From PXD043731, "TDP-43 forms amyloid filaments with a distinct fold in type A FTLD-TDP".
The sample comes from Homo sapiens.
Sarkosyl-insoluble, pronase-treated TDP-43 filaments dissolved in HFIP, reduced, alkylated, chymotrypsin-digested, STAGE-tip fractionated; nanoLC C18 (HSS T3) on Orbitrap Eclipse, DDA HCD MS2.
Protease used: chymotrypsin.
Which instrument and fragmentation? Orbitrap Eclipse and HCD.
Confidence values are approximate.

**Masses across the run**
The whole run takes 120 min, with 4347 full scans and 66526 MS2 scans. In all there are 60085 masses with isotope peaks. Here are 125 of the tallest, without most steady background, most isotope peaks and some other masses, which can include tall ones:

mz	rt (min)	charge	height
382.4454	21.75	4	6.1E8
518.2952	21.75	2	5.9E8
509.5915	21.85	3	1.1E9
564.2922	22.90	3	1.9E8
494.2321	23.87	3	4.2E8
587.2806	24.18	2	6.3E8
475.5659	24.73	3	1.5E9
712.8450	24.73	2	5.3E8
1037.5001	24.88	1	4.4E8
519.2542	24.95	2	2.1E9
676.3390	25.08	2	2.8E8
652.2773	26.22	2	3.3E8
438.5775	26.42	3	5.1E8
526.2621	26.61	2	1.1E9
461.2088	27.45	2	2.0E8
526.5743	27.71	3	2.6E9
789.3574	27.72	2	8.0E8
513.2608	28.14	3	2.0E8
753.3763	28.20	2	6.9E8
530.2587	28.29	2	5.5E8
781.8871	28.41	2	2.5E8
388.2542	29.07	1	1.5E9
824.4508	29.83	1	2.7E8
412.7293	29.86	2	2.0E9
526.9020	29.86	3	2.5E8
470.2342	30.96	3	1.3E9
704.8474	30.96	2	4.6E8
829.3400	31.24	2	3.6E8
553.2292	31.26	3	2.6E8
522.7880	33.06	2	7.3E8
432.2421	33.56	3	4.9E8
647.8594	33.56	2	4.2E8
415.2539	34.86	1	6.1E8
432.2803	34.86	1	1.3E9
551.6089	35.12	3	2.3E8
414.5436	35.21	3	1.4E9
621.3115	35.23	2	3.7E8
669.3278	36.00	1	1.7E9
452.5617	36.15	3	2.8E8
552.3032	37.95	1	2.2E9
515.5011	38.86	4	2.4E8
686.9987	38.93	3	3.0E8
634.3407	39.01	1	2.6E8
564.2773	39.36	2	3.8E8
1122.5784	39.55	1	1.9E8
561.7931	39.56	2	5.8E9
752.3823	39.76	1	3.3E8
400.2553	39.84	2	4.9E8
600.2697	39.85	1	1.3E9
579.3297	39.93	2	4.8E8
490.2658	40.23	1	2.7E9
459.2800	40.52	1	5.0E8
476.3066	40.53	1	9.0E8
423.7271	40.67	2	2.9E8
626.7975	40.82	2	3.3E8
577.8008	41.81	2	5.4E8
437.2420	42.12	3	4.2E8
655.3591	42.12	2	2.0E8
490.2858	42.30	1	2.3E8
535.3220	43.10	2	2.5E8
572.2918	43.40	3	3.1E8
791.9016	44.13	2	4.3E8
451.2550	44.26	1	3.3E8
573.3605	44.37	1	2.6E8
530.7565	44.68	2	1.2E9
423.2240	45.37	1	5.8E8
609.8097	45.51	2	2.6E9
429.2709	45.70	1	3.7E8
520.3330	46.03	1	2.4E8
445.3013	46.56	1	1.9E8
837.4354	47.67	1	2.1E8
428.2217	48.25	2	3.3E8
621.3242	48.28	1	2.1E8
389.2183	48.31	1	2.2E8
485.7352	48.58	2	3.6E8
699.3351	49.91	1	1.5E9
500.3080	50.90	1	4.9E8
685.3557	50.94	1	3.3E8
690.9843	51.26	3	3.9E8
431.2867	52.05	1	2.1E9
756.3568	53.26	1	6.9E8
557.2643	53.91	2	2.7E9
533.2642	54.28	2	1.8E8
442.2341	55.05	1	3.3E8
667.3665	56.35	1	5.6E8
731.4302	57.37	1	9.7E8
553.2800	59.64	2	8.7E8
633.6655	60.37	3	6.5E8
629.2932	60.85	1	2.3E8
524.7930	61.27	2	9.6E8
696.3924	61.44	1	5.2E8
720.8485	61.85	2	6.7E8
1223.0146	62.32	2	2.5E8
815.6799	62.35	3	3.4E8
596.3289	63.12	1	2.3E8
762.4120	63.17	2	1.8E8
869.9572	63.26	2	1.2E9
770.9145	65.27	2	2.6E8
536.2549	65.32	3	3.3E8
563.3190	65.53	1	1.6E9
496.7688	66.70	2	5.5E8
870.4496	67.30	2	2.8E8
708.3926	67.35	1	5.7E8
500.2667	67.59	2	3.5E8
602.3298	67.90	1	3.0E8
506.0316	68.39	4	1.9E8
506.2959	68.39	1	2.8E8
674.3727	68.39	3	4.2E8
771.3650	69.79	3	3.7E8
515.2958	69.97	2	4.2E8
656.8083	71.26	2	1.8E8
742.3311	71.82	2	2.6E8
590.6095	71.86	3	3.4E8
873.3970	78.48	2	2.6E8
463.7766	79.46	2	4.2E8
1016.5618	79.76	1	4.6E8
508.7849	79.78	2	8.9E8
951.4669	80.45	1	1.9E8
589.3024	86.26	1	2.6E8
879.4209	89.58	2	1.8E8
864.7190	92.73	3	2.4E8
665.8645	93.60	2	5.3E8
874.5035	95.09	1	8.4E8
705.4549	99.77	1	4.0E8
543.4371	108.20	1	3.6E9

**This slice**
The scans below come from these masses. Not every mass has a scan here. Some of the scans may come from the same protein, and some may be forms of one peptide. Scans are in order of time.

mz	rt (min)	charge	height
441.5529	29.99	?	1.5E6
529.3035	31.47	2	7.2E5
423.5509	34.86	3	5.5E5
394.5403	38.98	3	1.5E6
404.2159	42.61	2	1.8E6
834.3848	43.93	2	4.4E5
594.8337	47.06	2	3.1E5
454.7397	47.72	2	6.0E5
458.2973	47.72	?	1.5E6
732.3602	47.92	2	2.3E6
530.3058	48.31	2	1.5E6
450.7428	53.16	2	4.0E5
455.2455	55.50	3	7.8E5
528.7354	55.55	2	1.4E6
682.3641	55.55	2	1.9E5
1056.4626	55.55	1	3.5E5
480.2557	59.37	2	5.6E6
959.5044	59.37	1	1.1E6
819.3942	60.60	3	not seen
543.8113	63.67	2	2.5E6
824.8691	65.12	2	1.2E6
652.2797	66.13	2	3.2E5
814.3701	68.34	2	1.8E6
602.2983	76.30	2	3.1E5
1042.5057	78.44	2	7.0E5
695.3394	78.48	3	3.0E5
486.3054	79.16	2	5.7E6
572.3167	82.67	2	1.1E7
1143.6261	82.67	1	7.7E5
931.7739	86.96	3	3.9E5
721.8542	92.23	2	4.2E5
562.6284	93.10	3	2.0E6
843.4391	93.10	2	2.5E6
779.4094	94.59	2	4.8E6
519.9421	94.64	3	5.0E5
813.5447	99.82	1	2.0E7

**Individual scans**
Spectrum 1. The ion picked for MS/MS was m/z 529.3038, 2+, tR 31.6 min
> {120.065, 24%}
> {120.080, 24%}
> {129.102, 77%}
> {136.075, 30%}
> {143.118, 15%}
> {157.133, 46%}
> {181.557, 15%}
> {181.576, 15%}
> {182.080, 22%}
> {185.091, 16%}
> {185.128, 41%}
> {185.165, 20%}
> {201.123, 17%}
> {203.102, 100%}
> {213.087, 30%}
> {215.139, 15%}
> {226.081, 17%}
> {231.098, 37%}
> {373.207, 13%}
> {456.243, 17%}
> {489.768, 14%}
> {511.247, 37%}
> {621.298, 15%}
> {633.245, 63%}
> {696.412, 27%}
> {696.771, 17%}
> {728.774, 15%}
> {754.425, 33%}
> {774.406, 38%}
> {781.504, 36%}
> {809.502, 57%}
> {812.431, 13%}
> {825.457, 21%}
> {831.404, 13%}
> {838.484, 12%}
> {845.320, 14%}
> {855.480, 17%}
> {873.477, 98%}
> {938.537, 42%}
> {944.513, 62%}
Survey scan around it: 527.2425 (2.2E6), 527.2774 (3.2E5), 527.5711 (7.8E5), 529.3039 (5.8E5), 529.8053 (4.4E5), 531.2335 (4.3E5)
Labelled peaks: {"873.477": "y9+", "944.513": "y10+", "809.502": "b9+", "157.133": "a2+", "938.537": "b10+", "185.128": "b2+", "774.406": "y8+", "231.098": "y2-H2O+", "781.504": "a9+", "696.412": "b8+", "120.065": "y1+"}
Peptide: IAVARAGGIET [0.99]
From: Heat shock protein 105 kDa (HSPH1, Q92598)

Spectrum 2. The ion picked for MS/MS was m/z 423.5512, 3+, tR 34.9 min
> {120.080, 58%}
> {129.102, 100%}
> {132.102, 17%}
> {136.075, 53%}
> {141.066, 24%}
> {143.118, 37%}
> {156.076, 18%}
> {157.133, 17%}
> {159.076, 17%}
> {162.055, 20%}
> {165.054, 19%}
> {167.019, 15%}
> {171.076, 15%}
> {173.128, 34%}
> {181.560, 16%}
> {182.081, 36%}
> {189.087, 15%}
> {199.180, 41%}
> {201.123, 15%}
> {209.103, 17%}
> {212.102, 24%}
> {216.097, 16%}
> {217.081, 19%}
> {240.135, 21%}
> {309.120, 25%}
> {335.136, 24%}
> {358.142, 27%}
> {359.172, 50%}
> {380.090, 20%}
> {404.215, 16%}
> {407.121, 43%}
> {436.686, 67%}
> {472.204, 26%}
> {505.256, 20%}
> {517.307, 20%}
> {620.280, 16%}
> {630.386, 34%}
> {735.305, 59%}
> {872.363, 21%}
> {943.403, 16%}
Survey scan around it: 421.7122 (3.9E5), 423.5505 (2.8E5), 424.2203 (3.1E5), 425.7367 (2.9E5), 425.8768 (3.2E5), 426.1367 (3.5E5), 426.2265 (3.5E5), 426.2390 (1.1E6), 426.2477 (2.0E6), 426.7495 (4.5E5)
Labelled peaks: {"436.686": "y7++", "735.305": "y6+", "199.180": "a2+", "472.204": "y8++", "872.363": "y7+", "505.256": "y4+", "943.403": "y8+", "620.280": "y5+"}
Peptide: LIVAHDDGRWS [0.99]
From: Fascin (FSCN1, Q16658)

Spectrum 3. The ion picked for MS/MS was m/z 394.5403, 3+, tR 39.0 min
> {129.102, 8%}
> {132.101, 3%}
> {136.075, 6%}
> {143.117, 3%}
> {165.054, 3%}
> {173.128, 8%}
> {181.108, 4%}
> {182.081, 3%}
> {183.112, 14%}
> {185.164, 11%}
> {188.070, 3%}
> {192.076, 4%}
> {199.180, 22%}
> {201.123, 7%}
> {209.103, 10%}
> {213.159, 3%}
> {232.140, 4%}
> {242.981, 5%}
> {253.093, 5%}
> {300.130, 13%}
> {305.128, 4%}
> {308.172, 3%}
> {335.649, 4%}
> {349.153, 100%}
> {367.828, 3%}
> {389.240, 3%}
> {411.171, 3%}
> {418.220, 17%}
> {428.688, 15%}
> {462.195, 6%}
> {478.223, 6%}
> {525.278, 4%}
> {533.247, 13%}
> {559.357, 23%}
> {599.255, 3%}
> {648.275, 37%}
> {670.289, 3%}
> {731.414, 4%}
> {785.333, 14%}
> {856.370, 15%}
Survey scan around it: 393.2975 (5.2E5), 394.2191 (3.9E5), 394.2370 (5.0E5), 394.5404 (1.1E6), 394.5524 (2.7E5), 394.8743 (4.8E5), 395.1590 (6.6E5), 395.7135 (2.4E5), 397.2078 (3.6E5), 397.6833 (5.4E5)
Against scan 2, this peptide measures about 87.03 Da lighter. Moved by the same mass: that scan's y4+ to 418.220 (y3+ here), y5+ to 533.247 (y4+ here), y6+ to 648.275 (y5+ here), y7+ to 785.333 (y6+ here), y8+ to 856.370 (y7+ here).
Labelled peaks: {"648.275": "y5+", "199.180": "a2+", "418.220": "y3+", "856.370": "y7+", "428.688": "y7++", "785.333": "y6+", "533.247": "y4+", "478.223": "y8++", "308.172": "int. VAH"}
Peptide: LIVAHDDGRW [0.99]
From: Fascin (FSCN1, Q16658)

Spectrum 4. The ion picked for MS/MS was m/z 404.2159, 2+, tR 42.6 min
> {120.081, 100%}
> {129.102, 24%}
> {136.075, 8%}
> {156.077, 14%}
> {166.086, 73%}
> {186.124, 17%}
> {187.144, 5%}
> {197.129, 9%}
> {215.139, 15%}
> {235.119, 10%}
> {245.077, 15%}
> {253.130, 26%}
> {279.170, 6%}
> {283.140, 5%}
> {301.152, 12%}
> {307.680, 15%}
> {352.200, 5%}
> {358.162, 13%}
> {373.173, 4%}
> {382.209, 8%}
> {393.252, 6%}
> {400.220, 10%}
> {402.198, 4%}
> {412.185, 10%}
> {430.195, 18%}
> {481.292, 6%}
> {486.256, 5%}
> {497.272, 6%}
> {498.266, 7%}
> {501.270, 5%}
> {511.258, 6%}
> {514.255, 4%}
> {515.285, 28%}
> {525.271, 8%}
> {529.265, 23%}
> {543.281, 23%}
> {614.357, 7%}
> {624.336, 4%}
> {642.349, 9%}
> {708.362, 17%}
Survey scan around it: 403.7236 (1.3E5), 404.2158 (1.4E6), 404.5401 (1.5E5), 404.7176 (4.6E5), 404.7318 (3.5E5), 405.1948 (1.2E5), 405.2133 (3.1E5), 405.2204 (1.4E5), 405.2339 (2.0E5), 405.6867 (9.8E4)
Labelled peaks: {"120.081": "imm(F)", "166.086": "y1+", "129.102": "a2+", "529.265": "b5+", "430.195": "int. GKDE", "708.362": "y6+", "186.124": "int. GK", "245.077": "int. DE", "358.162": "int. DEL", "301.152": "int. GKD", "400.220": "b4+", "642.349": "b6+", "382.209": "b4-H2O+", "614.357": "a6+", "511.258": "b5-H2O+", "279.170": "y2+", "501.270": "a5+", "486.256": "int. KDEL", "624.336": "b6-H2O+", "373.173": "int. KDE"}
Peptide: VGKDELF [0.75]; or TAQVELF [0.05]
Different peptides fit this precursor.
From: Fascin (FSCN1, Q16658), if the peptide is right

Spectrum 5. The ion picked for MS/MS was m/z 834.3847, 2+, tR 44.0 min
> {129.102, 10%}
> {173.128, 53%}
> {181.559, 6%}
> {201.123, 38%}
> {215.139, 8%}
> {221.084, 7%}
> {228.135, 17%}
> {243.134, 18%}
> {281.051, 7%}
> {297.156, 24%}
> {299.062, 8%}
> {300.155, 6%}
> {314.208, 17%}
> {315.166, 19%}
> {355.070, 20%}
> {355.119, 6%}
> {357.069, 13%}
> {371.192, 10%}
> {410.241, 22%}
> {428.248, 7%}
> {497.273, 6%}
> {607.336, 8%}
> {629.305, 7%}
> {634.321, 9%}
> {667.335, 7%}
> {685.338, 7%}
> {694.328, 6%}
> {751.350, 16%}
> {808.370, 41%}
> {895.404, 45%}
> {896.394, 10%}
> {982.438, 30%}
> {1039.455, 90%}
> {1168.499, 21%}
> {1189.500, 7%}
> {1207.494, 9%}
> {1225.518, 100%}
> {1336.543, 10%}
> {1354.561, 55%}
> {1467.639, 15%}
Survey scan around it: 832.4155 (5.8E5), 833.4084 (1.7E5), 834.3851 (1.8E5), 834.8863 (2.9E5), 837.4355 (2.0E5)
Labelled peaks: {"1225.518": "y15+", "1039.455": "y13+", "1354.561": "y16+", "173.128": "a2+", "895.404": "y11+", "808.370": "y10+", "201.123": "b2+", "982.438": "y12+", "1168.499": "y14+", "243.134": "int. LE", "314.208": "b3+", "751.350": "y9+", "1467.639": "y17+", "1336.543": "y16-H2O+", "215.139": "int. LE-CO", "694.328": "y8+", "300.155": "int. LEG"}
Peptide: SLLEGEGSSGGGGRGGGSF [0.99]
From: Keratin, type I cytoskeletal 10 (KRT10, P13645) (or a close relative)

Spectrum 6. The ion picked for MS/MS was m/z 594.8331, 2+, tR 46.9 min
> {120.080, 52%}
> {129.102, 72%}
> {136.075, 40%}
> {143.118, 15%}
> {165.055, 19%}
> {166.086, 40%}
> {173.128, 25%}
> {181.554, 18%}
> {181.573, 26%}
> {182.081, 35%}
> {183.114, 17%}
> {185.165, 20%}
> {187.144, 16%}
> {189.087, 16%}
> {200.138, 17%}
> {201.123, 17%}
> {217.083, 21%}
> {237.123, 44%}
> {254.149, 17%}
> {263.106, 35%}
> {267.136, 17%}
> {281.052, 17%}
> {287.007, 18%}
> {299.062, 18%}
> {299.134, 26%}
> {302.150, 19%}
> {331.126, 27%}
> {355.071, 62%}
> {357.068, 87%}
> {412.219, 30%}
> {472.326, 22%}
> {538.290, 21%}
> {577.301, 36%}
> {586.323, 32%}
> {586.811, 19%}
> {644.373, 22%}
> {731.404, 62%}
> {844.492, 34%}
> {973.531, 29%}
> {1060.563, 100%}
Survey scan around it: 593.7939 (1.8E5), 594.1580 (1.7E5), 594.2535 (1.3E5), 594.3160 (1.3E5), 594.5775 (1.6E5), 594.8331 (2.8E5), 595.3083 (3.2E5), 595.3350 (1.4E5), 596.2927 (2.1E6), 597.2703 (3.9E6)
Labelled peaks: {"1060.563": "y10+", "731.404": "y7+", "844.492": "y8+", "586.323": "prec-NH3++", "973.531": "y9+", "472.326": "y4+", "644.373": "y6+"}
Peptide: KSEISGDLARL [0.99]
From: Annexin A6 (ANXA6, P08133)

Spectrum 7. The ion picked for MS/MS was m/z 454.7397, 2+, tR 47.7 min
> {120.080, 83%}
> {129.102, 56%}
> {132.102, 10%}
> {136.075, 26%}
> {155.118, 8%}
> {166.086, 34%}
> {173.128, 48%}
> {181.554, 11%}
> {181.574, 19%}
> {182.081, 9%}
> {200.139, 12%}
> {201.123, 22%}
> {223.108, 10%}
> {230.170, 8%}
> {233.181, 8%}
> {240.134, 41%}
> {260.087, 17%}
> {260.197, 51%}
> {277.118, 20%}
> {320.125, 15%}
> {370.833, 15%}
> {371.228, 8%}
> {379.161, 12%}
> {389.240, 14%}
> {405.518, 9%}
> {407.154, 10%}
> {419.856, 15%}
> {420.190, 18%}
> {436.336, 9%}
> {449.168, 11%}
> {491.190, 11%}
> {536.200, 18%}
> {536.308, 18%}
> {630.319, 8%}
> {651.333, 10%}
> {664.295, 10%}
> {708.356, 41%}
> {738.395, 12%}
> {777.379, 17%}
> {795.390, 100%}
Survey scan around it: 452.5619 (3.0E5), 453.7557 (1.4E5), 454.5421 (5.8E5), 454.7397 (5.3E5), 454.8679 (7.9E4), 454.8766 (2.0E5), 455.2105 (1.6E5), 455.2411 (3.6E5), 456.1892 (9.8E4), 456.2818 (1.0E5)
Labelled peaks: {"795.390": "y7+", "120.080": "imm(F)", "260.197": "y2+", "173.128": "a2+", "240.134": "b3-H2O+", "708.356": "y6+", "201.123": "b2+", "277.118": "int. FE", "536.308": "y4+", "260.087": "int. SGD", "777.379": "b7+", "320.125": "int. GDF", "389.240": "y3+", "449.168": "int. GDFE", "407.154": "int. SGDF", "132.102": "y1+", "651.333": "y5+", "371.228": "y3-H2O+"}
Peptide: LSGDFEKL [0.99]
From: Annexin A6 (ANXA6, P08133)

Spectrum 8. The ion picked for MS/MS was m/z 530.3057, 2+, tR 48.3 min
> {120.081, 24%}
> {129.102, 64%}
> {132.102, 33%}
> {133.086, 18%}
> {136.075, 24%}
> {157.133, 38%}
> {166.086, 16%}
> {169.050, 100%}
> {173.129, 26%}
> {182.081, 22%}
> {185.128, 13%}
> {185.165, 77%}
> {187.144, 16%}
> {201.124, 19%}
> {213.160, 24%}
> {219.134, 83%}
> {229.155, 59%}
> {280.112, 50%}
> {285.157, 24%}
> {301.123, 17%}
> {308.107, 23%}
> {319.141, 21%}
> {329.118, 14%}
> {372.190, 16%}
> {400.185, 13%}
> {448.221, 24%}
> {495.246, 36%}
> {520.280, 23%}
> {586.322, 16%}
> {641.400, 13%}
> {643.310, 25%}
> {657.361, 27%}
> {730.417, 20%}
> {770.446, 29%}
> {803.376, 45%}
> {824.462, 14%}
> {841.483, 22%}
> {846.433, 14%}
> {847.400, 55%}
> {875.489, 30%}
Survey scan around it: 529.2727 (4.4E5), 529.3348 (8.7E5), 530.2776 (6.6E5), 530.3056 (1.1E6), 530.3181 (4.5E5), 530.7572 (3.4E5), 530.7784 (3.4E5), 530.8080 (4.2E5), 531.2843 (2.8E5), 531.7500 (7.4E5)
Labelled peaks: {"219.134": "y2+", "157.133": "a2+", "132.102": "y1+", "875.489": "y8+", "770.446": "b7+", "841.483": "b8+", "201.124": "y2-H2O+", "824.462": "b8-NH3+", "641.400": "b6+", "185.128": "b2+"}
Peptide: ALKQSLEASL [0.99]
From: Keratin, type I cytoskeletal 10 (KRT10, P13645) (or a close relative)

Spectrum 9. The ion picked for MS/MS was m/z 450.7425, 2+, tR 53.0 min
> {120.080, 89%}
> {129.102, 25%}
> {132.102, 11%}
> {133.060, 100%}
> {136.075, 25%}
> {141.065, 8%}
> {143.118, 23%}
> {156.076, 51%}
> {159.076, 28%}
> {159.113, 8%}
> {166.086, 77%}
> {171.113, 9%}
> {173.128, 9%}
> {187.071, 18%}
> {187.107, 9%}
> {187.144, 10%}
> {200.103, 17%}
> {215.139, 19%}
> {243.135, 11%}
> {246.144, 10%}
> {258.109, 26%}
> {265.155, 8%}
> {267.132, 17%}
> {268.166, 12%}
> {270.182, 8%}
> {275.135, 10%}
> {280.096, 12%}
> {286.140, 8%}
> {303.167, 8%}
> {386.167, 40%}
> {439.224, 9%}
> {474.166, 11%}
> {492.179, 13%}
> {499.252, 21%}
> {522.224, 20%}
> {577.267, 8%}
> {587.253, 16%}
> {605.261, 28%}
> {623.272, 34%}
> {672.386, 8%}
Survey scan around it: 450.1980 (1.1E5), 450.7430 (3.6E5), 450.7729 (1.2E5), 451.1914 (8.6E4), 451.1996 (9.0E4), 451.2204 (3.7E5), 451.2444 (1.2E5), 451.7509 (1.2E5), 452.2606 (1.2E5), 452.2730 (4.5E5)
Labelled peaks: {"133.060": "y1+", "386.167": "b4+", "159.076": "a2+", "258.109": "b3+", "499.252": "b5+", "187.071": "b2+", "246.144": "y2+", "286.140": "y3-NH3+", "303.167": "y3+", "270.182": "int. IVG"}
Peptide: DAAQIVGLN [0.99]
From: Heat shock protein 105 kDa (HSPH1, Q92598)

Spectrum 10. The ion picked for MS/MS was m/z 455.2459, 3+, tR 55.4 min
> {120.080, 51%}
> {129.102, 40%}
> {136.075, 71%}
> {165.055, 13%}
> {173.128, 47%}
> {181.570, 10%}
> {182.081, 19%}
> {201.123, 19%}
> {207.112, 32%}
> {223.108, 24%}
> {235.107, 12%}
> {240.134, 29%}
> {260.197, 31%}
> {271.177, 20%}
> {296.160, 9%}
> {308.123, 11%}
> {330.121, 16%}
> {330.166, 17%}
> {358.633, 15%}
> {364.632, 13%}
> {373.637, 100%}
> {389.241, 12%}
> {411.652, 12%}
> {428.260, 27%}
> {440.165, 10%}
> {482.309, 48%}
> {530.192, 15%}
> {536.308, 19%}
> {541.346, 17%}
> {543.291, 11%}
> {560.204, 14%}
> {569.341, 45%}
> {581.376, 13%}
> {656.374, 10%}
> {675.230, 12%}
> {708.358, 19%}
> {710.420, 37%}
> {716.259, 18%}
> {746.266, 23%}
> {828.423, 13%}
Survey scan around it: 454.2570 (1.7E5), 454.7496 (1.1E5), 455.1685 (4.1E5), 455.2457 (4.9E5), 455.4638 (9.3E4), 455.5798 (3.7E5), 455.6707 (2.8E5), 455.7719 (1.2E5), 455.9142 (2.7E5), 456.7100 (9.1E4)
Relative to scan 7, this peptide measures about 455.25 Da heavier. Recurring here: that scan's y2+, y3+, y4+ and y6+. Moved by the same mass: scan 7's b2+ to 656.374 (b6+ here).
Labelled peaks: {"120.080": "imm(F)", "569.341": "b5+", "260.197": "y2+", "708.358": "y6+", "536.308": "y4+", "541.346": "a5+", "330.166": "int. ELS", "828.423": "b8+", "389.241": "y3+", "656.374": "b6+"}
Peptide: IRGELSGDFEKL [0.90]
From: Annexin A6 (ANXA6, P08133)

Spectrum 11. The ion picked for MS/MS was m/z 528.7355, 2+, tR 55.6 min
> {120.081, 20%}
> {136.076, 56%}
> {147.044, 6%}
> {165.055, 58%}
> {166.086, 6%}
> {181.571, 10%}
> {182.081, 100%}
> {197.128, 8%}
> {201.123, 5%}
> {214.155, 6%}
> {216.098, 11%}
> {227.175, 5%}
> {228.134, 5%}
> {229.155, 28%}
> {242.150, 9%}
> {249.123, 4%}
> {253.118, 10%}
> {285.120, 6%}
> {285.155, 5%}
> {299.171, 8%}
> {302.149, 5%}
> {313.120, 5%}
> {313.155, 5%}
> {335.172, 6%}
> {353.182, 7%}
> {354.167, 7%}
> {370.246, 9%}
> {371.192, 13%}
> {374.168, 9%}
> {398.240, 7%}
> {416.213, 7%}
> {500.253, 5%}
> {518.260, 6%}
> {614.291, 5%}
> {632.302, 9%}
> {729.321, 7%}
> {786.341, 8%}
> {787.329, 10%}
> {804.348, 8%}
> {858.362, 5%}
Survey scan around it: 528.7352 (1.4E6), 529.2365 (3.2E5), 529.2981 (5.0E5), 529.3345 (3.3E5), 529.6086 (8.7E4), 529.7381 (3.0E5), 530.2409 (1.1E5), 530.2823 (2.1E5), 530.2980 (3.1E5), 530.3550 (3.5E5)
Labelled peaks: {"182.081": "y1+", "136.076": "imm(Y)", "120.081": "imm(F)", "371.192": "b3+", "787.329": "b7-NH3+", "253.118": "y2+", "632.302": "b5+", "242.150": "b2+", "786.341": "b7-H2O+", "804.348": "b7+", "353.182": "b3-H2O+", "354.167": "b3-NH3+", "729.321": "b6-H2O+", "214.155": "a2+", "518.260": "b4+", "500.253": "b4-H2O+", "614.291": "b5-H2O+", "858.362": "b8-NH3+"}
Peptide: QLEFNDGAY [0.99]
From: Fascin (FSCN1, Q16658)

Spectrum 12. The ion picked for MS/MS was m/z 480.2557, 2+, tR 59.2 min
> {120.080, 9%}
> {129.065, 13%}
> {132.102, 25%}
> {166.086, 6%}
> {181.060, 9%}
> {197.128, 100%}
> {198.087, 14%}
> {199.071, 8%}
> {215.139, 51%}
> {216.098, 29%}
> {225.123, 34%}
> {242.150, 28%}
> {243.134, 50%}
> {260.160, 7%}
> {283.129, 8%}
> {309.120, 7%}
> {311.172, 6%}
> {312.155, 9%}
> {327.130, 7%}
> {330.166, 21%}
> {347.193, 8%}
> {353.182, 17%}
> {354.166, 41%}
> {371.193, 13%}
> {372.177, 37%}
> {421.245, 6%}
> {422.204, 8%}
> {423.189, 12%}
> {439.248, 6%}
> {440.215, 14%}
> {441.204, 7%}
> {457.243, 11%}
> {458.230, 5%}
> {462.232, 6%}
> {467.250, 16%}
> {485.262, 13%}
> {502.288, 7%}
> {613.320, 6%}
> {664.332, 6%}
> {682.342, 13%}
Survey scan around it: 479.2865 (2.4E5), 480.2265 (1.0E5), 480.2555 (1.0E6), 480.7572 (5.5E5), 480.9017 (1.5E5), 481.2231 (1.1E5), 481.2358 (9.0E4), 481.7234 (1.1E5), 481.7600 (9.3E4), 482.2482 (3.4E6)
Labelled peaks: {"215.139": "a2+", "243.134": "b2+", "354.166": "b3-H2O+", "372.177": "b3+", "225.123": "b2-H2O+", "216.098": "int. QS", "242.150": "y2-H2O+", "132.102": "y1+", "330.166": "y3-NH3+", "353.182": "int. ELQ-H2O", "467.250": "b4-H2O+", "198.087": "int. QS-H2O", "682.342": "b6-H2O+", "485.262": "b4+", "371.193": "int. ELQ", "457.243": "y4-H2O+", "347.193": "y3+", "260.160": "y2+", "613.320": "b5+", "458.230": "y4-NH3+"}
Peptide: EIELQSQL [0.99]
From: Keratin, type I cytoskeletal 10 (KRT10, P13645) (or a close relative)

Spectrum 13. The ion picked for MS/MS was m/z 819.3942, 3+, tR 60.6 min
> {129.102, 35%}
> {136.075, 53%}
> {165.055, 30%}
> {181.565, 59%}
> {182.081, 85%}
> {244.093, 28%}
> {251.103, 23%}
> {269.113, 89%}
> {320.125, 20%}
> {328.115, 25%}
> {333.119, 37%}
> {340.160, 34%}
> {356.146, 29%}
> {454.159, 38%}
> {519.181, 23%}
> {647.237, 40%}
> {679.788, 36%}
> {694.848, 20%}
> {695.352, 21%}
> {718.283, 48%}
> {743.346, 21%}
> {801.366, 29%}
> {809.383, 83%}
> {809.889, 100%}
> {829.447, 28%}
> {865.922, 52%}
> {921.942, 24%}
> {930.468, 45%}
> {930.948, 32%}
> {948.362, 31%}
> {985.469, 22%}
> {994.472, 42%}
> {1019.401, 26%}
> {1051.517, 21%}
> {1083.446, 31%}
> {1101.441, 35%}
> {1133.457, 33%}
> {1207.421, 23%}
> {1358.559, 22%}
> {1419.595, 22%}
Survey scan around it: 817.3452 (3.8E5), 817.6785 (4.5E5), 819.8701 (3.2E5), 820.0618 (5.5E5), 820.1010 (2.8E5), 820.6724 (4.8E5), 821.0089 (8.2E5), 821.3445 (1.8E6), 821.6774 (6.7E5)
Labelled peaks: {"809.889": "b14++ isotope", "269.113": "y2+", "182.081": "y1+", "809.383": "b14++", "136.075": "imm(Y)", "865.922": "b15++", "994.472": "b17++", "356.146": "y3+", "829.447": "b7+", "244.093": "b2+", "921.942": "b16-NH3++", "251.103": "y2-H2O+", "985.469": "b17-H2O++", "695.352": "b12++ isotope", "743.346": "b13-H2O++", "694.848": "b12++"}
Peptide: NEKSKELTTEIDN(deam)NIEQISSY [0.45]; or NEKSKELTTEIDNN(deam)IEQISSY [0.40]
The peaks do not settle the modification site.
From: Keratin, type I cytoskeletal 10 (KRT10, P13645) (or a close relative)

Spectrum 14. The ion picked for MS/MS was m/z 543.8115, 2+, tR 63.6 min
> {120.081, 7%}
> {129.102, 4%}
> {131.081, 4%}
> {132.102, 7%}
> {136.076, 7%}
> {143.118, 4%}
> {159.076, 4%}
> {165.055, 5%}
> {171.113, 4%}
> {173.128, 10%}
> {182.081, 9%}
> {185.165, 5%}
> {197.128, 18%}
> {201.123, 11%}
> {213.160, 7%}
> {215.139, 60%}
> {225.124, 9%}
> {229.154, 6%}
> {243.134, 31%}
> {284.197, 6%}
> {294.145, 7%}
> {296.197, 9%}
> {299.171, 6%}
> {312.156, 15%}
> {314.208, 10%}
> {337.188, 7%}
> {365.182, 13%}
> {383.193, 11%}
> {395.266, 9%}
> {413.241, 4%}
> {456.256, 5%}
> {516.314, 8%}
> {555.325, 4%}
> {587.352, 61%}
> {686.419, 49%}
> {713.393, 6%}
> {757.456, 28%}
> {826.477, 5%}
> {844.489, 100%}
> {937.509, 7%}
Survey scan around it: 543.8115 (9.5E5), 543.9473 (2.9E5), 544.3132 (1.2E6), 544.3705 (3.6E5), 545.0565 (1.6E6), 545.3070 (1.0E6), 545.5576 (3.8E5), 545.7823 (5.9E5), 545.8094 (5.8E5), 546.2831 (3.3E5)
Labelled peaks: {"844.489": "y8+", "587.352": "y5+", "215.139": "a2+", "686.419": "y6+", "243.134": "b2+", "757.456": "y7+", "312.156": "b3-H2O+", "201.123": "int. LS", "383.193": "b4-H2O+", "173.128": "int. LS-CO", "225.124": "b2-H2O+", "516.314": "y4+", "937.509": "b9-H2O+", "132.102": "y1+", "826.477": "b8+", "456.256": "int. ARVE", "131.081": "int. SA-CO", "143.118": "int. AV-CO", "171.113": "int. AV", "159.076": "int. SA"}
Peptide: ELSAVARVEL [0.99]
From: Annexin A6 (ANXA6, P08133)

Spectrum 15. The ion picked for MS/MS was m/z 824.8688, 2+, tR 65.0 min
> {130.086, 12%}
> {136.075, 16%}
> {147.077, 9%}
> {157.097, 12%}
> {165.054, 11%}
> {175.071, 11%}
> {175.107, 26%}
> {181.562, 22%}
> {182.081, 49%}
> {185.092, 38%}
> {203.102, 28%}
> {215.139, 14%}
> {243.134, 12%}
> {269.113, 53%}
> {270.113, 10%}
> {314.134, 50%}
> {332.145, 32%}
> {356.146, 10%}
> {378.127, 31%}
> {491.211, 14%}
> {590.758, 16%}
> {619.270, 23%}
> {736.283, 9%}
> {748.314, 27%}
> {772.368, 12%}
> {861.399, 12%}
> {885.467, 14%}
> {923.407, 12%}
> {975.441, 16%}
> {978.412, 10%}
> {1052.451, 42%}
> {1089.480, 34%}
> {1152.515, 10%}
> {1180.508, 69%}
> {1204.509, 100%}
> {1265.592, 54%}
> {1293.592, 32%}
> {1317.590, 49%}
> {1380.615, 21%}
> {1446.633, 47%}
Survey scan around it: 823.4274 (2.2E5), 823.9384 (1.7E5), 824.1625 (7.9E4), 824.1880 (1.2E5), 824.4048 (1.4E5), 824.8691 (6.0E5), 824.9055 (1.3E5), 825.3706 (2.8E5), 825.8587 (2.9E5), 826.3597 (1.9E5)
Labelled peaks: {"1204.509": "y10+", "1180.508": "b10+", "1265.592": "a11+", "269.113": "y2+", "314.134": "b3-H2O+", "1317.590": "y11+", "182.081": "y1+", "1446.633": "y12+", "1052.451": "b9+", "185.092": "b2-H2O+", "1089.480": "y9+", "332.145": "b3+", "1293.592": "b11+", "203.102": "b2+", "748.314": "y6+", "175.107": "a2+", "1380.615": "b12+", "975.441": "y8+", "136.075": "imm(Y)", "215.139": "int. EI-CO", "861.399": "y7+", "243.134": "int. EI", "175.071": "int. SS", "356.146": "y3+", "1152.515": "a10+", "147.077": "int. SS-CO"}
Peptide: TTEIDNNIEQISSY with a sodium ion in place of a proton (+21.982 Da) (unlocalised) [0.90]
From: Keratin, type I cytoskeletal 10 (KRT10, P13645) (or a close relative)

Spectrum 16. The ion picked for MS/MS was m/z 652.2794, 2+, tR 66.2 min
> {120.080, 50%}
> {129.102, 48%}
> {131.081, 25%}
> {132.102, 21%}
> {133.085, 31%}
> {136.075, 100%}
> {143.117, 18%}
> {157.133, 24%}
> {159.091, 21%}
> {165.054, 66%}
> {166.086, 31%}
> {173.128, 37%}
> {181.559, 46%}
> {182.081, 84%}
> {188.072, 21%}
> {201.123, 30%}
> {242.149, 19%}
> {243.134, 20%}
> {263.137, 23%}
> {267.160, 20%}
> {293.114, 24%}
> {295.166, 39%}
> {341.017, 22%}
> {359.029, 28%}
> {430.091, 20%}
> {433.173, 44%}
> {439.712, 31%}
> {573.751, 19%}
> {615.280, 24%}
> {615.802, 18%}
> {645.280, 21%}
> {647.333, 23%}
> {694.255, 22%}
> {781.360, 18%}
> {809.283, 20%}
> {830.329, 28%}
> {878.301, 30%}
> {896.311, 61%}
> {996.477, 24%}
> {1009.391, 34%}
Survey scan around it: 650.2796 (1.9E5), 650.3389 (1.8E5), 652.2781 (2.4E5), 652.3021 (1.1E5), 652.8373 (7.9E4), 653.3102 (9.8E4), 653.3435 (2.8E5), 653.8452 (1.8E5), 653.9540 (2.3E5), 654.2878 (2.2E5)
Labelled peaks: {"136.075": "imm(Y)", "182.081": "y1+", "896.311": "b8+", "433.173": "int. DPGY", "295.166": "y2+", "1009.391": "b9+", "878.301": "b8-H2O+", "694.255": "b6+", "809.283": "b7+"}
Peptide: NM(ox)DPGYDSIIY [0.85]; or NMDP(ox)GYDSIIY [0.10]
The peaks do not settle the modification site.
From: Renin receptor (ATP6AP2, O75787)

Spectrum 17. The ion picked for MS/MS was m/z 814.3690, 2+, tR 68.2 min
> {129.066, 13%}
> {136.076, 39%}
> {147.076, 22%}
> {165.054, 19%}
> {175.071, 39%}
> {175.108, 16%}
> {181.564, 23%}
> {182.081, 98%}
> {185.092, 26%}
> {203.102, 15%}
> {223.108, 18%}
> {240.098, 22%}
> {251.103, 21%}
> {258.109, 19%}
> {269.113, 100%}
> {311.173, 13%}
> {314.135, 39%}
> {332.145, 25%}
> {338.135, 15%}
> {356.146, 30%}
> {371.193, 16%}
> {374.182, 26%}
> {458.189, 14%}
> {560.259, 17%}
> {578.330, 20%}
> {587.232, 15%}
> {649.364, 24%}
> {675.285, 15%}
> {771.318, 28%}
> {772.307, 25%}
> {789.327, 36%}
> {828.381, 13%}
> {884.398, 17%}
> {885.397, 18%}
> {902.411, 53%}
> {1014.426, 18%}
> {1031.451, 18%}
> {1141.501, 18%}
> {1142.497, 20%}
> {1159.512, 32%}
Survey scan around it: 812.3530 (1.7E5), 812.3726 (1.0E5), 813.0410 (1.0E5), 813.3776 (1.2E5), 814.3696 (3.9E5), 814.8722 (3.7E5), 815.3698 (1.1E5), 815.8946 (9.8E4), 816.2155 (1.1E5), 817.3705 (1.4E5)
Relative to scan 15, this peptide measures about 21.00 Da lighter. Recurring here: scan 15's b2+, b3+, y1+, y2+ and y3+. Moved by the same mass: scan 15's b9+ to 1031.451, b10+ to 1159.512.
Labelled peaks: {"269.113": "y2+", "182.081": "y1+", "902.411": "b8+", "136.076": "imm(Y)", "175.071": "int. SS", "314.135": "b3-H2O+", "789.327": "b7+", "1159.512": "b10+", "356.146": "y3+", "771.318": "b7-H2O+", "185.092": "b2-H2O+", "332.145": "b3+", "772.307": "b7-NH3+", "147.076": "int. SS-CO", "240.098": "int. EQ-H2O", "251.103": "y2-H2O+", "1142.497": "b10-NH3+", "258.109": "int. EQ", "1141.501": "b10-H2O+", "885.397": "b8-H2O+ isotope", "1031.451": "b9+", "1014.426": "b9-NH3+", "560.259": "b5+", "884.398": "b8-H2O+", "371.193": "int. IEQ", "175.108": "a2+", "203.102": "b2+", "675.285": "b6+", "338.135": "y3-H2O+", "458.189": "int. IDN(deam)N"}
Peptide: TTEIDN(deam)NIEQISSY [0.85]; or TTEIDNN(deam)IEQISSY [0.15]
The peaks do not settle the modification site.
From: Keratin, type I cytoskeletal 10 (KRT10, P13645) (or a close relative)

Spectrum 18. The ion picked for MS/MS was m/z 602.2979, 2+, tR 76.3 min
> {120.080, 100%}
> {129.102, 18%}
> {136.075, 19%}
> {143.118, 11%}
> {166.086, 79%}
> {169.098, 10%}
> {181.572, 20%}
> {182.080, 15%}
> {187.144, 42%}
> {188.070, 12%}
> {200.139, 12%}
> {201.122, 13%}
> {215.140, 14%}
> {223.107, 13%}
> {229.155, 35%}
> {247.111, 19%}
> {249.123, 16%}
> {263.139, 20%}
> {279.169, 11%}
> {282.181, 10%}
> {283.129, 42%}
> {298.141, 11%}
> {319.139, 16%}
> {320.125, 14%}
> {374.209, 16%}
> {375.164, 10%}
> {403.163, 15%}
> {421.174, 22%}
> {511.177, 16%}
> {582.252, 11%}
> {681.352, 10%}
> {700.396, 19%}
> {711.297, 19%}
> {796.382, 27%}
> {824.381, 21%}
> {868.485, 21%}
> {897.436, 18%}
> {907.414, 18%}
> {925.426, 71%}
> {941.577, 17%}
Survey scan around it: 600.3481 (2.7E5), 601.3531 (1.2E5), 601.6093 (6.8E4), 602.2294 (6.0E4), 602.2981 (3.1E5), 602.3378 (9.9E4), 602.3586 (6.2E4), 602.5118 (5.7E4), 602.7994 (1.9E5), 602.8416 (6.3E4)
Labelled peaks: {"120.080": "imm(F)", "166.086": "y1+", "925.426": "b8+", "187.144": "a2+", "796.382": "b7+", "907.414": "b8-H2O+", "511.177": "int. HEDE", "215.140": "b2+", "201.122": "int. LS", "279.169": "y2+", "681.352": "b6+"}
Peptide: TLSLHEDELF [0.99]
From: Galactocerebrosidase (GALC, P54803)

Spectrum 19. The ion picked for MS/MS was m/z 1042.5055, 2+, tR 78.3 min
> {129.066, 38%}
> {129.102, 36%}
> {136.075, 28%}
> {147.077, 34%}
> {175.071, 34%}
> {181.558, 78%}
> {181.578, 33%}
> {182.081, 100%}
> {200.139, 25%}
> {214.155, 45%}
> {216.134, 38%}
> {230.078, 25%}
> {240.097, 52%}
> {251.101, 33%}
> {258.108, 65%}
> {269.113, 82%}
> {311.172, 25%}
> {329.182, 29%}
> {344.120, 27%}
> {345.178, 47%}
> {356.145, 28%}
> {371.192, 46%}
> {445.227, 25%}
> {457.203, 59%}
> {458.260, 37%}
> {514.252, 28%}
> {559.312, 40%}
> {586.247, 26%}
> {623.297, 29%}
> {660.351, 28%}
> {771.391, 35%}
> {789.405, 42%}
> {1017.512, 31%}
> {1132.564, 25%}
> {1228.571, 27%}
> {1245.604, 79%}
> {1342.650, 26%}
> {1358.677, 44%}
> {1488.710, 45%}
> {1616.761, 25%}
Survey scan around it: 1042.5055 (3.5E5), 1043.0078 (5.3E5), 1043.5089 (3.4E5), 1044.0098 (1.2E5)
Relative to scan 15, this peptide measures about 435.27 Da heavier. Recurring here: scan 15's y1+, y2+ and y3+.
Labelled peaks: {"182.081": "y1+", "269.113": "y2+", "1245.604": "b11+", "258.108": "int. EQ", "457.203": "int. IDNN", "240.097": "int. EQ-H2O", "345.178": "b3+", "371.192": "int. IEQ", "1358.677": "b12+", "789.405": "b7+", "559.312": "b5+", "216.134": "b2+", "458.260": "b4+", "771.391": "b7-H2O+", "175.071": "int. SS", "147.077": "int. SS-CO", "251.101": "y2-H2O+", "1017.512": "b9+", "329.182": "int. QIS", "623.297": "b11++", "136.075": "imm(Y)", "660.351": "b6+", "356.145": "y3+", "1228.571": "b11-NH3+", "344.120": "int. DNN", "230.078": "int. DN", "311.172": "int. QIS-H2O", "445.227": "int. ELTT"}
Peptide: SKELTTEIDNNIEQISSY [0.99]
From: Keratin, type I cytoskeletal 10 (KRT10, P13645) (or a close relative)

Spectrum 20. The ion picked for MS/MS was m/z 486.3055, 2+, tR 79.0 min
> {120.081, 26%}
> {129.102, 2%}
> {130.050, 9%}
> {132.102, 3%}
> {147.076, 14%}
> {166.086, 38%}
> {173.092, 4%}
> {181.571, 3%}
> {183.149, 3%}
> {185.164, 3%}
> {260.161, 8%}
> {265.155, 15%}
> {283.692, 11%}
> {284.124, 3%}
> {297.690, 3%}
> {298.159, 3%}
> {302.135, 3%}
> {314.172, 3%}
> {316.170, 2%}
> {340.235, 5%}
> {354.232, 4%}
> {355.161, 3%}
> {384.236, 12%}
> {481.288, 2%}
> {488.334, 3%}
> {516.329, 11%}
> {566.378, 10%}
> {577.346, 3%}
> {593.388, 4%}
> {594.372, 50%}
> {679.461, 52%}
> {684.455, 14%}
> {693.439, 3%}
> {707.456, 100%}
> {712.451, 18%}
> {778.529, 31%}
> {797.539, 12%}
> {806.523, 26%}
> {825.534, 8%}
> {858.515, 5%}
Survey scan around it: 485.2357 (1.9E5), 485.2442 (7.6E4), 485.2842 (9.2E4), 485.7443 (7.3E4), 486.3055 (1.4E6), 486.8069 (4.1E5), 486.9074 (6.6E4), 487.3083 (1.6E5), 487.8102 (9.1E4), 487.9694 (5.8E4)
Labelled peaks: {"707.456": "b6+", "679.461": "a6+", "594.372": "b5+", "166.086": "y1+", "778.529": "a7+", "806.523": "b7+", "120.081": "imm(F)", "265.155": "y2+", "384.236": "b3+", "566.378": "a5+", "858.515": "y7+", "354.232": "b6++", "577.346": "b5-NH3+", "297.690": "b5++", "481.288": "b4+"}
Peptide: INRPIIVF [0.99]
From: Fascin (FSCN1, Q16658)

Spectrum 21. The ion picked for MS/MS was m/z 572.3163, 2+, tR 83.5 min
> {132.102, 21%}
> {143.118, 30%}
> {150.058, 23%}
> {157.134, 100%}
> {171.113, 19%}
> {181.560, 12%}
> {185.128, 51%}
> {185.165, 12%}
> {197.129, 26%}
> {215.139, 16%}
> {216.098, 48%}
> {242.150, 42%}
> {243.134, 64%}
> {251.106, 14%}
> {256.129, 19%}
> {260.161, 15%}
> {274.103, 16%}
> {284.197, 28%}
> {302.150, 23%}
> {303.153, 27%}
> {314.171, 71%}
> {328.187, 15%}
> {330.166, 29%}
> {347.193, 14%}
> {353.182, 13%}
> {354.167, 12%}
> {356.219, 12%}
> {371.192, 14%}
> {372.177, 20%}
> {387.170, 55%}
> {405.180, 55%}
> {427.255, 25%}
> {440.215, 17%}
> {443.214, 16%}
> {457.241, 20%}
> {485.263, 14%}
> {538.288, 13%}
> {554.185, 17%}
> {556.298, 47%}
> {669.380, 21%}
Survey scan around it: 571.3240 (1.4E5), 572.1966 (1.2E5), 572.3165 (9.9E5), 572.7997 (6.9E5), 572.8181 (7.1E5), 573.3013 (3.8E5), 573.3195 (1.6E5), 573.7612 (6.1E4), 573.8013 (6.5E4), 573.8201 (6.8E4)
Relative to scan 12, this peptide measures about 184.12 Da heavier. Shared peaks include that scan's y1+, y2+ and y3+. Moved by the same mass: scan 12's b2+ to 427.255 (b4+ here), b3+ to 556.298 (b5+ here), b4+ to 669.380 (b6+ here).
Labelled peaks: {"157.134": "a2+", "314.171": "b3+", "243.134": "y2-NH3+", "185.128": "b2+", "216.098": "int. QS", "556.298": "b5+", "242.150": "y2-H2O+", "330.166": "y3-NH3+", "427.255": "b4+", "132.102": "y1+", "669.380": "b6+", "457.241": "y4-H2O+", "372.177": "int. EIE", "260.161": "y2+", "347.193": "y3+", "371.192": "int. ELQ", "485.263": "int. LEIE", "353.182": "int. ELQ-H2O", "538.288": "b5-H2O+", "356.219": "int. LEI", "354.167": "int. EIE-H2O"}
Peptide: ALEIELQSQL [0.99]
From: Keratin, type I cytoskeletal 10 (KRT10, P13645) (or a close relative)

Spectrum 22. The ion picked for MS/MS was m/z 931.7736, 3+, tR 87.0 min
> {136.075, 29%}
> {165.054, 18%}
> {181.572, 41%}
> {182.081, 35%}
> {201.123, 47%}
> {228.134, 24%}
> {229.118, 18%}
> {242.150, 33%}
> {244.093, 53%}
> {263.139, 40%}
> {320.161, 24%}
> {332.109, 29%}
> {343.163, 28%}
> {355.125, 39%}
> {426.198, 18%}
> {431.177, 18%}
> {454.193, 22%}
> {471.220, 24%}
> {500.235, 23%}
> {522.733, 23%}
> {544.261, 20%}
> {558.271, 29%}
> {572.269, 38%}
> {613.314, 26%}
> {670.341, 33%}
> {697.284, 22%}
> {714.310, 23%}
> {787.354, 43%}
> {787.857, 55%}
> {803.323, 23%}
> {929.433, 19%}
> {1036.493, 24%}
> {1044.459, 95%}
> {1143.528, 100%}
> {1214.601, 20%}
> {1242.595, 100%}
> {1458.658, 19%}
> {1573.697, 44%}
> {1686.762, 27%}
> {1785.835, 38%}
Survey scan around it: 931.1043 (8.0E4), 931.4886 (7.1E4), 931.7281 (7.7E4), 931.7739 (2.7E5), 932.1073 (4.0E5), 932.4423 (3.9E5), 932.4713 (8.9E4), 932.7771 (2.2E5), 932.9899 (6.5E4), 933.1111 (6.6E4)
Labelled peaks: {"1143.528": "b10+", "1242.595": "b11+", "1044.459": "b9+", "787.857": "b14++ isotope", "244.093": "int. QD", "201.123": "int. DL-CO", "1573.697": "b14+", "787.354": "b14++", "572.269": "b10++", "1785.835": "b16+", "182.081": "y1+", "242.150": "b2+", "332.109": "int. SED", "136.075": "imm(Y)", "343.163": "int. QDV", "228.134": "int. VQ", "471.220": "int. VQQD", "522.733": "b9++", "1214.601": "a11+", "1458.658": "b13+", "929.433": "b8+", "229.118": "int. DL", "431.177": "int. VSED"}
Peptide: LQGTREEDDVVSEDLVQQDVQDLY [0.90]
From: Annexin A6 (ANXA6, P08133)

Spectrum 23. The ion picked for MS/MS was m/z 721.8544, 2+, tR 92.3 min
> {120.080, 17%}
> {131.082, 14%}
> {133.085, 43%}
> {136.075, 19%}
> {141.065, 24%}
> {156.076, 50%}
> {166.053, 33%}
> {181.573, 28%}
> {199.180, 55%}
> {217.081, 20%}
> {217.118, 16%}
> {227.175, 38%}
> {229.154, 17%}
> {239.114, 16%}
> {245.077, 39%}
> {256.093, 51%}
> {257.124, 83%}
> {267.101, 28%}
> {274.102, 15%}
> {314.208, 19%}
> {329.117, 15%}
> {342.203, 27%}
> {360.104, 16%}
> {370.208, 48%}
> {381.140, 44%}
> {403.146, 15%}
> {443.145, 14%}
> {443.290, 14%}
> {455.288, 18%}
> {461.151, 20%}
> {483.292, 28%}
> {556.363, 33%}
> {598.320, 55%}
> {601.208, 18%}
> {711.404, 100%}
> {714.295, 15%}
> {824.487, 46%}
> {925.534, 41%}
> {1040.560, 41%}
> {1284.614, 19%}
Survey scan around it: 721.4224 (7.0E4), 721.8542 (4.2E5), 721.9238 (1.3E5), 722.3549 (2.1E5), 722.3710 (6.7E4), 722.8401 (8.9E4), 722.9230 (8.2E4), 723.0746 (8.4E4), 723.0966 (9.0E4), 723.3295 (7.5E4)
Labelled peaks: {"711.404": "y6+", "257.124": "y2+", "199.180": "int. II-CO", "598.320": "y5+", "256.093": "b3-H2O+", "156.076": "y1+", "370.208": "y3+", "824.487": "y7+", "925.534": "y8+", "1040.560": "y9+", "245.077": "int. DE", "227.175": "int. II", "483.292": "y4+", "342.203": "int. IID", "141.065": "b2-H2O+", "217.081": "int. TD", "461.151": "int. TDED", "455.288": "int. IIDI", "601.208": "b6-H2O+", "360.104": "int. DED", "239.114": "y2-H2O+", "714.295": "b7-H2O+", "403.146": "b4+", "274.102": "b3+", "131.082": "a2+"}
Peptide: GTDEDTIIDIITH [0.99]
From: Annexin A6 (ANXA6, P08133)

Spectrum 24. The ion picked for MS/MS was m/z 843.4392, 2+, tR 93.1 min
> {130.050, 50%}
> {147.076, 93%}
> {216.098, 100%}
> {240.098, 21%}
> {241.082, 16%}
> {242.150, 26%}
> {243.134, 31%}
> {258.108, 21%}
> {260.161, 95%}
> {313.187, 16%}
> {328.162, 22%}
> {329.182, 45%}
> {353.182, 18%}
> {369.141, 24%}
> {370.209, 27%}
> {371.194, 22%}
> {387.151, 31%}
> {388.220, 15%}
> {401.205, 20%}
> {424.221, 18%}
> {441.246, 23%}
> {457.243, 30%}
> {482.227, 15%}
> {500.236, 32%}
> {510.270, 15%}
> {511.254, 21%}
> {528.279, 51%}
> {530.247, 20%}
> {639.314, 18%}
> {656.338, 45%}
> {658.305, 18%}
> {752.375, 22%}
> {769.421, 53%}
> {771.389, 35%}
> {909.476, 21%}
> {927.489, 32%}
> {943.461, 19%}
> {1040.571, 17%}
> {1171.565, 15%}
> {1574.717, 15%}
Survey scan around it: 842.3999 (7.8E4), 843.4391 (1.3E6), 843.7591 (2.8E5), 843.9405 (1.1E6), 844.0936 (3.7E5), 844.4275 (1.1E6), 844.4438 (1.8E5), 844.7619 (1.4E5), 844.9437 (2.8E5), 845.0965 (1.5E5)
Labelled peaks: {"216.098": "b2+", "260.161": "y2+", "147.076": "y1+", "769.421": "b7+", "528.279": "b5+", "130.050": "y1-NH3+", "656.338": "b6+", "329.182": "b3+", "927.489": "b9+", "500.236": "y4-NH3+", "243.134": "y2-NH3+", "387.151": "int. EEQ", "457.243": "b4+", "370.209": "y3-H2O+", "242.150": "y2-H2O+", "369.141": "int. EEQ-H2O", "441.246": "int. QIQA", "328.162": "int. QAQ", "371.194": "y3-NH3+", "240.098": "int. EQ-H2O", "511.254": "b5-NH3+", "909.476": "b9-H2O+", "258.108": "int. EQ", "401.205": "int. SALE", "639.314": "b6-NH3+", "1040.571": "b10+", "313.187": "int. IQA", "388.220": "y3+", "510.270": "b5-H2O+"}
Peptide: SQIQAQISALEEQLQ [0.99]
From: Keratin, type I cytoskeletal 10 (KRT10, P13645) (or a close relative)

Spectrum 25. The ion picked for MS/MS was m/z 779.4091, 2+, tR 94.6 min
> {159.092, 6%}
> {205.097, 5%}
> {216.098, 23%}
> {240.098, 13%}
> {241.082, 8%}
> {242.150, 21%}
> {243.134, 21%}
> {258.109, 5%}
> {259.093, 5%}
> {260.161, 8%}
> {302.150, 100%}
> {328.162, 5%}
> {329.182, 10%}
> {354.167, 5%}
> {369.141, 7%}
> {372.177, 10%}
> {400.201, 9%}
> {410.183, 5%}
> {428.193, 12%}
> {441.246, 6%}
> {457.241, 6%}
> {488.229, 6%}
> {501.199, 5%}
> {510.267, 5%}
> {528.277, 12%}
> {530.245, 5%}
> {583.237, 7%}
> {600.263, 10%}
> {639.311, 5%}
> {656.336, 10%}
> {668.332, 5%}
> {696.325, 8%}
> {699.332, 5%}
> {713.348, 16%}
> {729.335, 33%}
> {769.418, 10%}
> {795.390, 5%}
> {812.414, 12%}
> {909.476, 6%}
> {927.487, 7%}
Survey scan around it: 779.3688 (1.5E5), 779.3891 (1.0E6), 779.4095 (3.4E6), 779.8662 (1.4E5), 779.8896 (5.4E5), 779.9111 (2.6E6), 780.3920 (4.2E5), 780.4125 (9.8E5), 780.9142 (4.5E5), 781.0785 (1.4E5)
Against scan 24, this peptide measures about 128.06 Da lighter. Recurring here: that scan's b2+, b3+, b4+, b5+, b6+, b7+ and b9+. Shifted by that mass: that scan's y3+ to 260.161 (y2+ here).
Labelled peaks: {"216.098": "b2+", "243.134": "y2-NH3+", "242.150": "y2-H2O+", "528.277": "b5+", "372.177": "y3-NH3+", "656.336": "b6+", "769.418": "b7+", "329.182": "b3+", "260.161": "y2+", "927.487": "b9+", "457.241": "b4+", "909.476": "b9-H2O+", "441.246": "int. QIQA", "328.162": "int. QAQ", "510.267": "b5-H2O+", "639.311": "b6-NH3+"}
Peptide: SQIQAQISALEEQL [0.99]
From: Keratin, type I cytoskeletal 10 (KRT10, P13645) (or a close relative)

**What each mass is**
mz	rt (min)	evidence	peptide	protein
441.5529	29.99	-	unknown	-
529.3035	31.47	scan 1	IAVARAGGIET	HSPH1
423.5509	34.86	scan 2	LIVAHDDGRWS	FSCN1
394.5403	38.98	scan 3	LIVAHDDGRW	FSCN1
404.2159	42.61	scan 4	VGKDELF (uncertain)	FSCN1, if the peptide is right
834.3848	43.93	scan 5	SLLEGEGSSGGGGRGGGSF	KRT10 (or a close relative)
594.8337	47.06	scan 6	KSEISGDLARL	ANXA6
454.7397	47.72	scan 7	LSGDFEKL	ANXA6
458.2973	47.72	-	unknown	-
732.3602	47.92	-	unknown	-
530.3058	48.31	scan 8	ALKQSLEASL	KRT10 (or a close relative)
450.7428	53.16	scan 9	DAAQIVGLN	HSPH1
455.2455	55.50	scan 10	IRGELSGDFEKL	ANXA6
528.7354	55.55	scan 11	QLEFNDGAY	FSCN1
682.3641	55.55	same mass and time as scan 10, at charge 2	IRGELSGDFEKL	ANXA6
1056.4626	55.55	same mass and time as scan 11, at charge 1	QLEFNDGAY	FSCN1
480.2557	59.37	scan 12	EIELQSQL	KRT10 (or a close relative)
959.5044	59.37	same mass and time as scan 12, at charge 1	EIELQSQL	KRT10 (or a close relative)
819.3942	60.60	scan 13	NEKSKELTTEIDN(deam)NIEQISSY (site uncertain)	KRT10 (or a close relative)
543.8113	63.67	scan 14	ELSAVARVEL	ANXA6
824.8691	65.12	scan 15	TTEIDNNIEQISSY with a sodium ion in place of a proton (+21.982 Da) (unlocalised)	KRT10 (or a close relative)
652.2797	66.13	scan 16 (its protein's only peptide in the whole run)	NM(ox)DPGYDSIIY (site uncertain)	ATP6AP2 (rests on one peptide)
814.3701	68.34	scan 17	TTEIDN(deam)NIEQISSY (site uncertain)	KRT10 (or a close relative)
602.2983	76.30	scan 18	TLSLHEDELF	GALC
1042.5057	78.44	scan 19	SKELTTEIDNNIEQISSY	KRT10 (or a close relative)
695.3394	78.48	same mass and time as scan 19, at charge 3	SKELTTEIDNNIEQISSY	KRT10 (or a close relative)
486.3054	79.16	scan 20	INRPIIVF	FSCN1
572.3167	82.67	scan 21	ALEIELQSQL	KRT10 (or a close relative)
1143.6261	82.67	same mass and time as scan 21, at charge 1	ALEIELQSQL	KRT10 (or a close relative)
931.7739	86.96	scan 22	LQGTREEDDVVSEDLVQQDVQDLY	ANXA6
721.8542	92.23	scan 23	GTDEDTIIDIITH	ANXA6
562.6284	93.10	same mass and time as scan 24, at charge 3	SQIQAQISALEEQLQ	KRT10 (or a close relative)
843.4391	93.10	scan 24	SQIQAQISALEEQLQ	KRT10 (or a close relative)
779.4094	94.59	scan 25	SQIQAQISALEEQL	KRT10 (or a close relative)
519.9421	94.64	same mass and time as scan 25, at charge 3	SQIQAQISALEEQL	KRT10 (or a close relative)
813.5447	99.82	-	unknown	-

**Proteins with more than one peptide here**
- Scans 1 and 9: 2 peptides of Heat shock protein 105 kDa (HSPH1, Q92598). These scans cover residues 15-25 and 158-166 of its 858 residues.
- Scans 2, 3, 11 and 20: 4 peptides of Fascin (FSCN1, Q16658). These scans cover residues 92-102, 381-388 and 415-423 of its 493 residues. Scan 4 may belong here too.
- Scans 5, 8, 12, 13, 15, 17, 19, 21, 24 and 25: 9 peptides of Keratin, type I cytoskeletal 10 (KRT10, P13645). These scans cover residues 341-361, 374-393, 405-419 and 451-469 of its 584 residues. 2 of the peptides could also come from a close relative.
- Scans 6, 7, 10, 14, 22 and 23: 6 peptides of Annexin A6 (ANXA6, P08133). These scans cover residues 162-185, 230-241, 344-353, 380-392 and 418-428 of its 673 residues.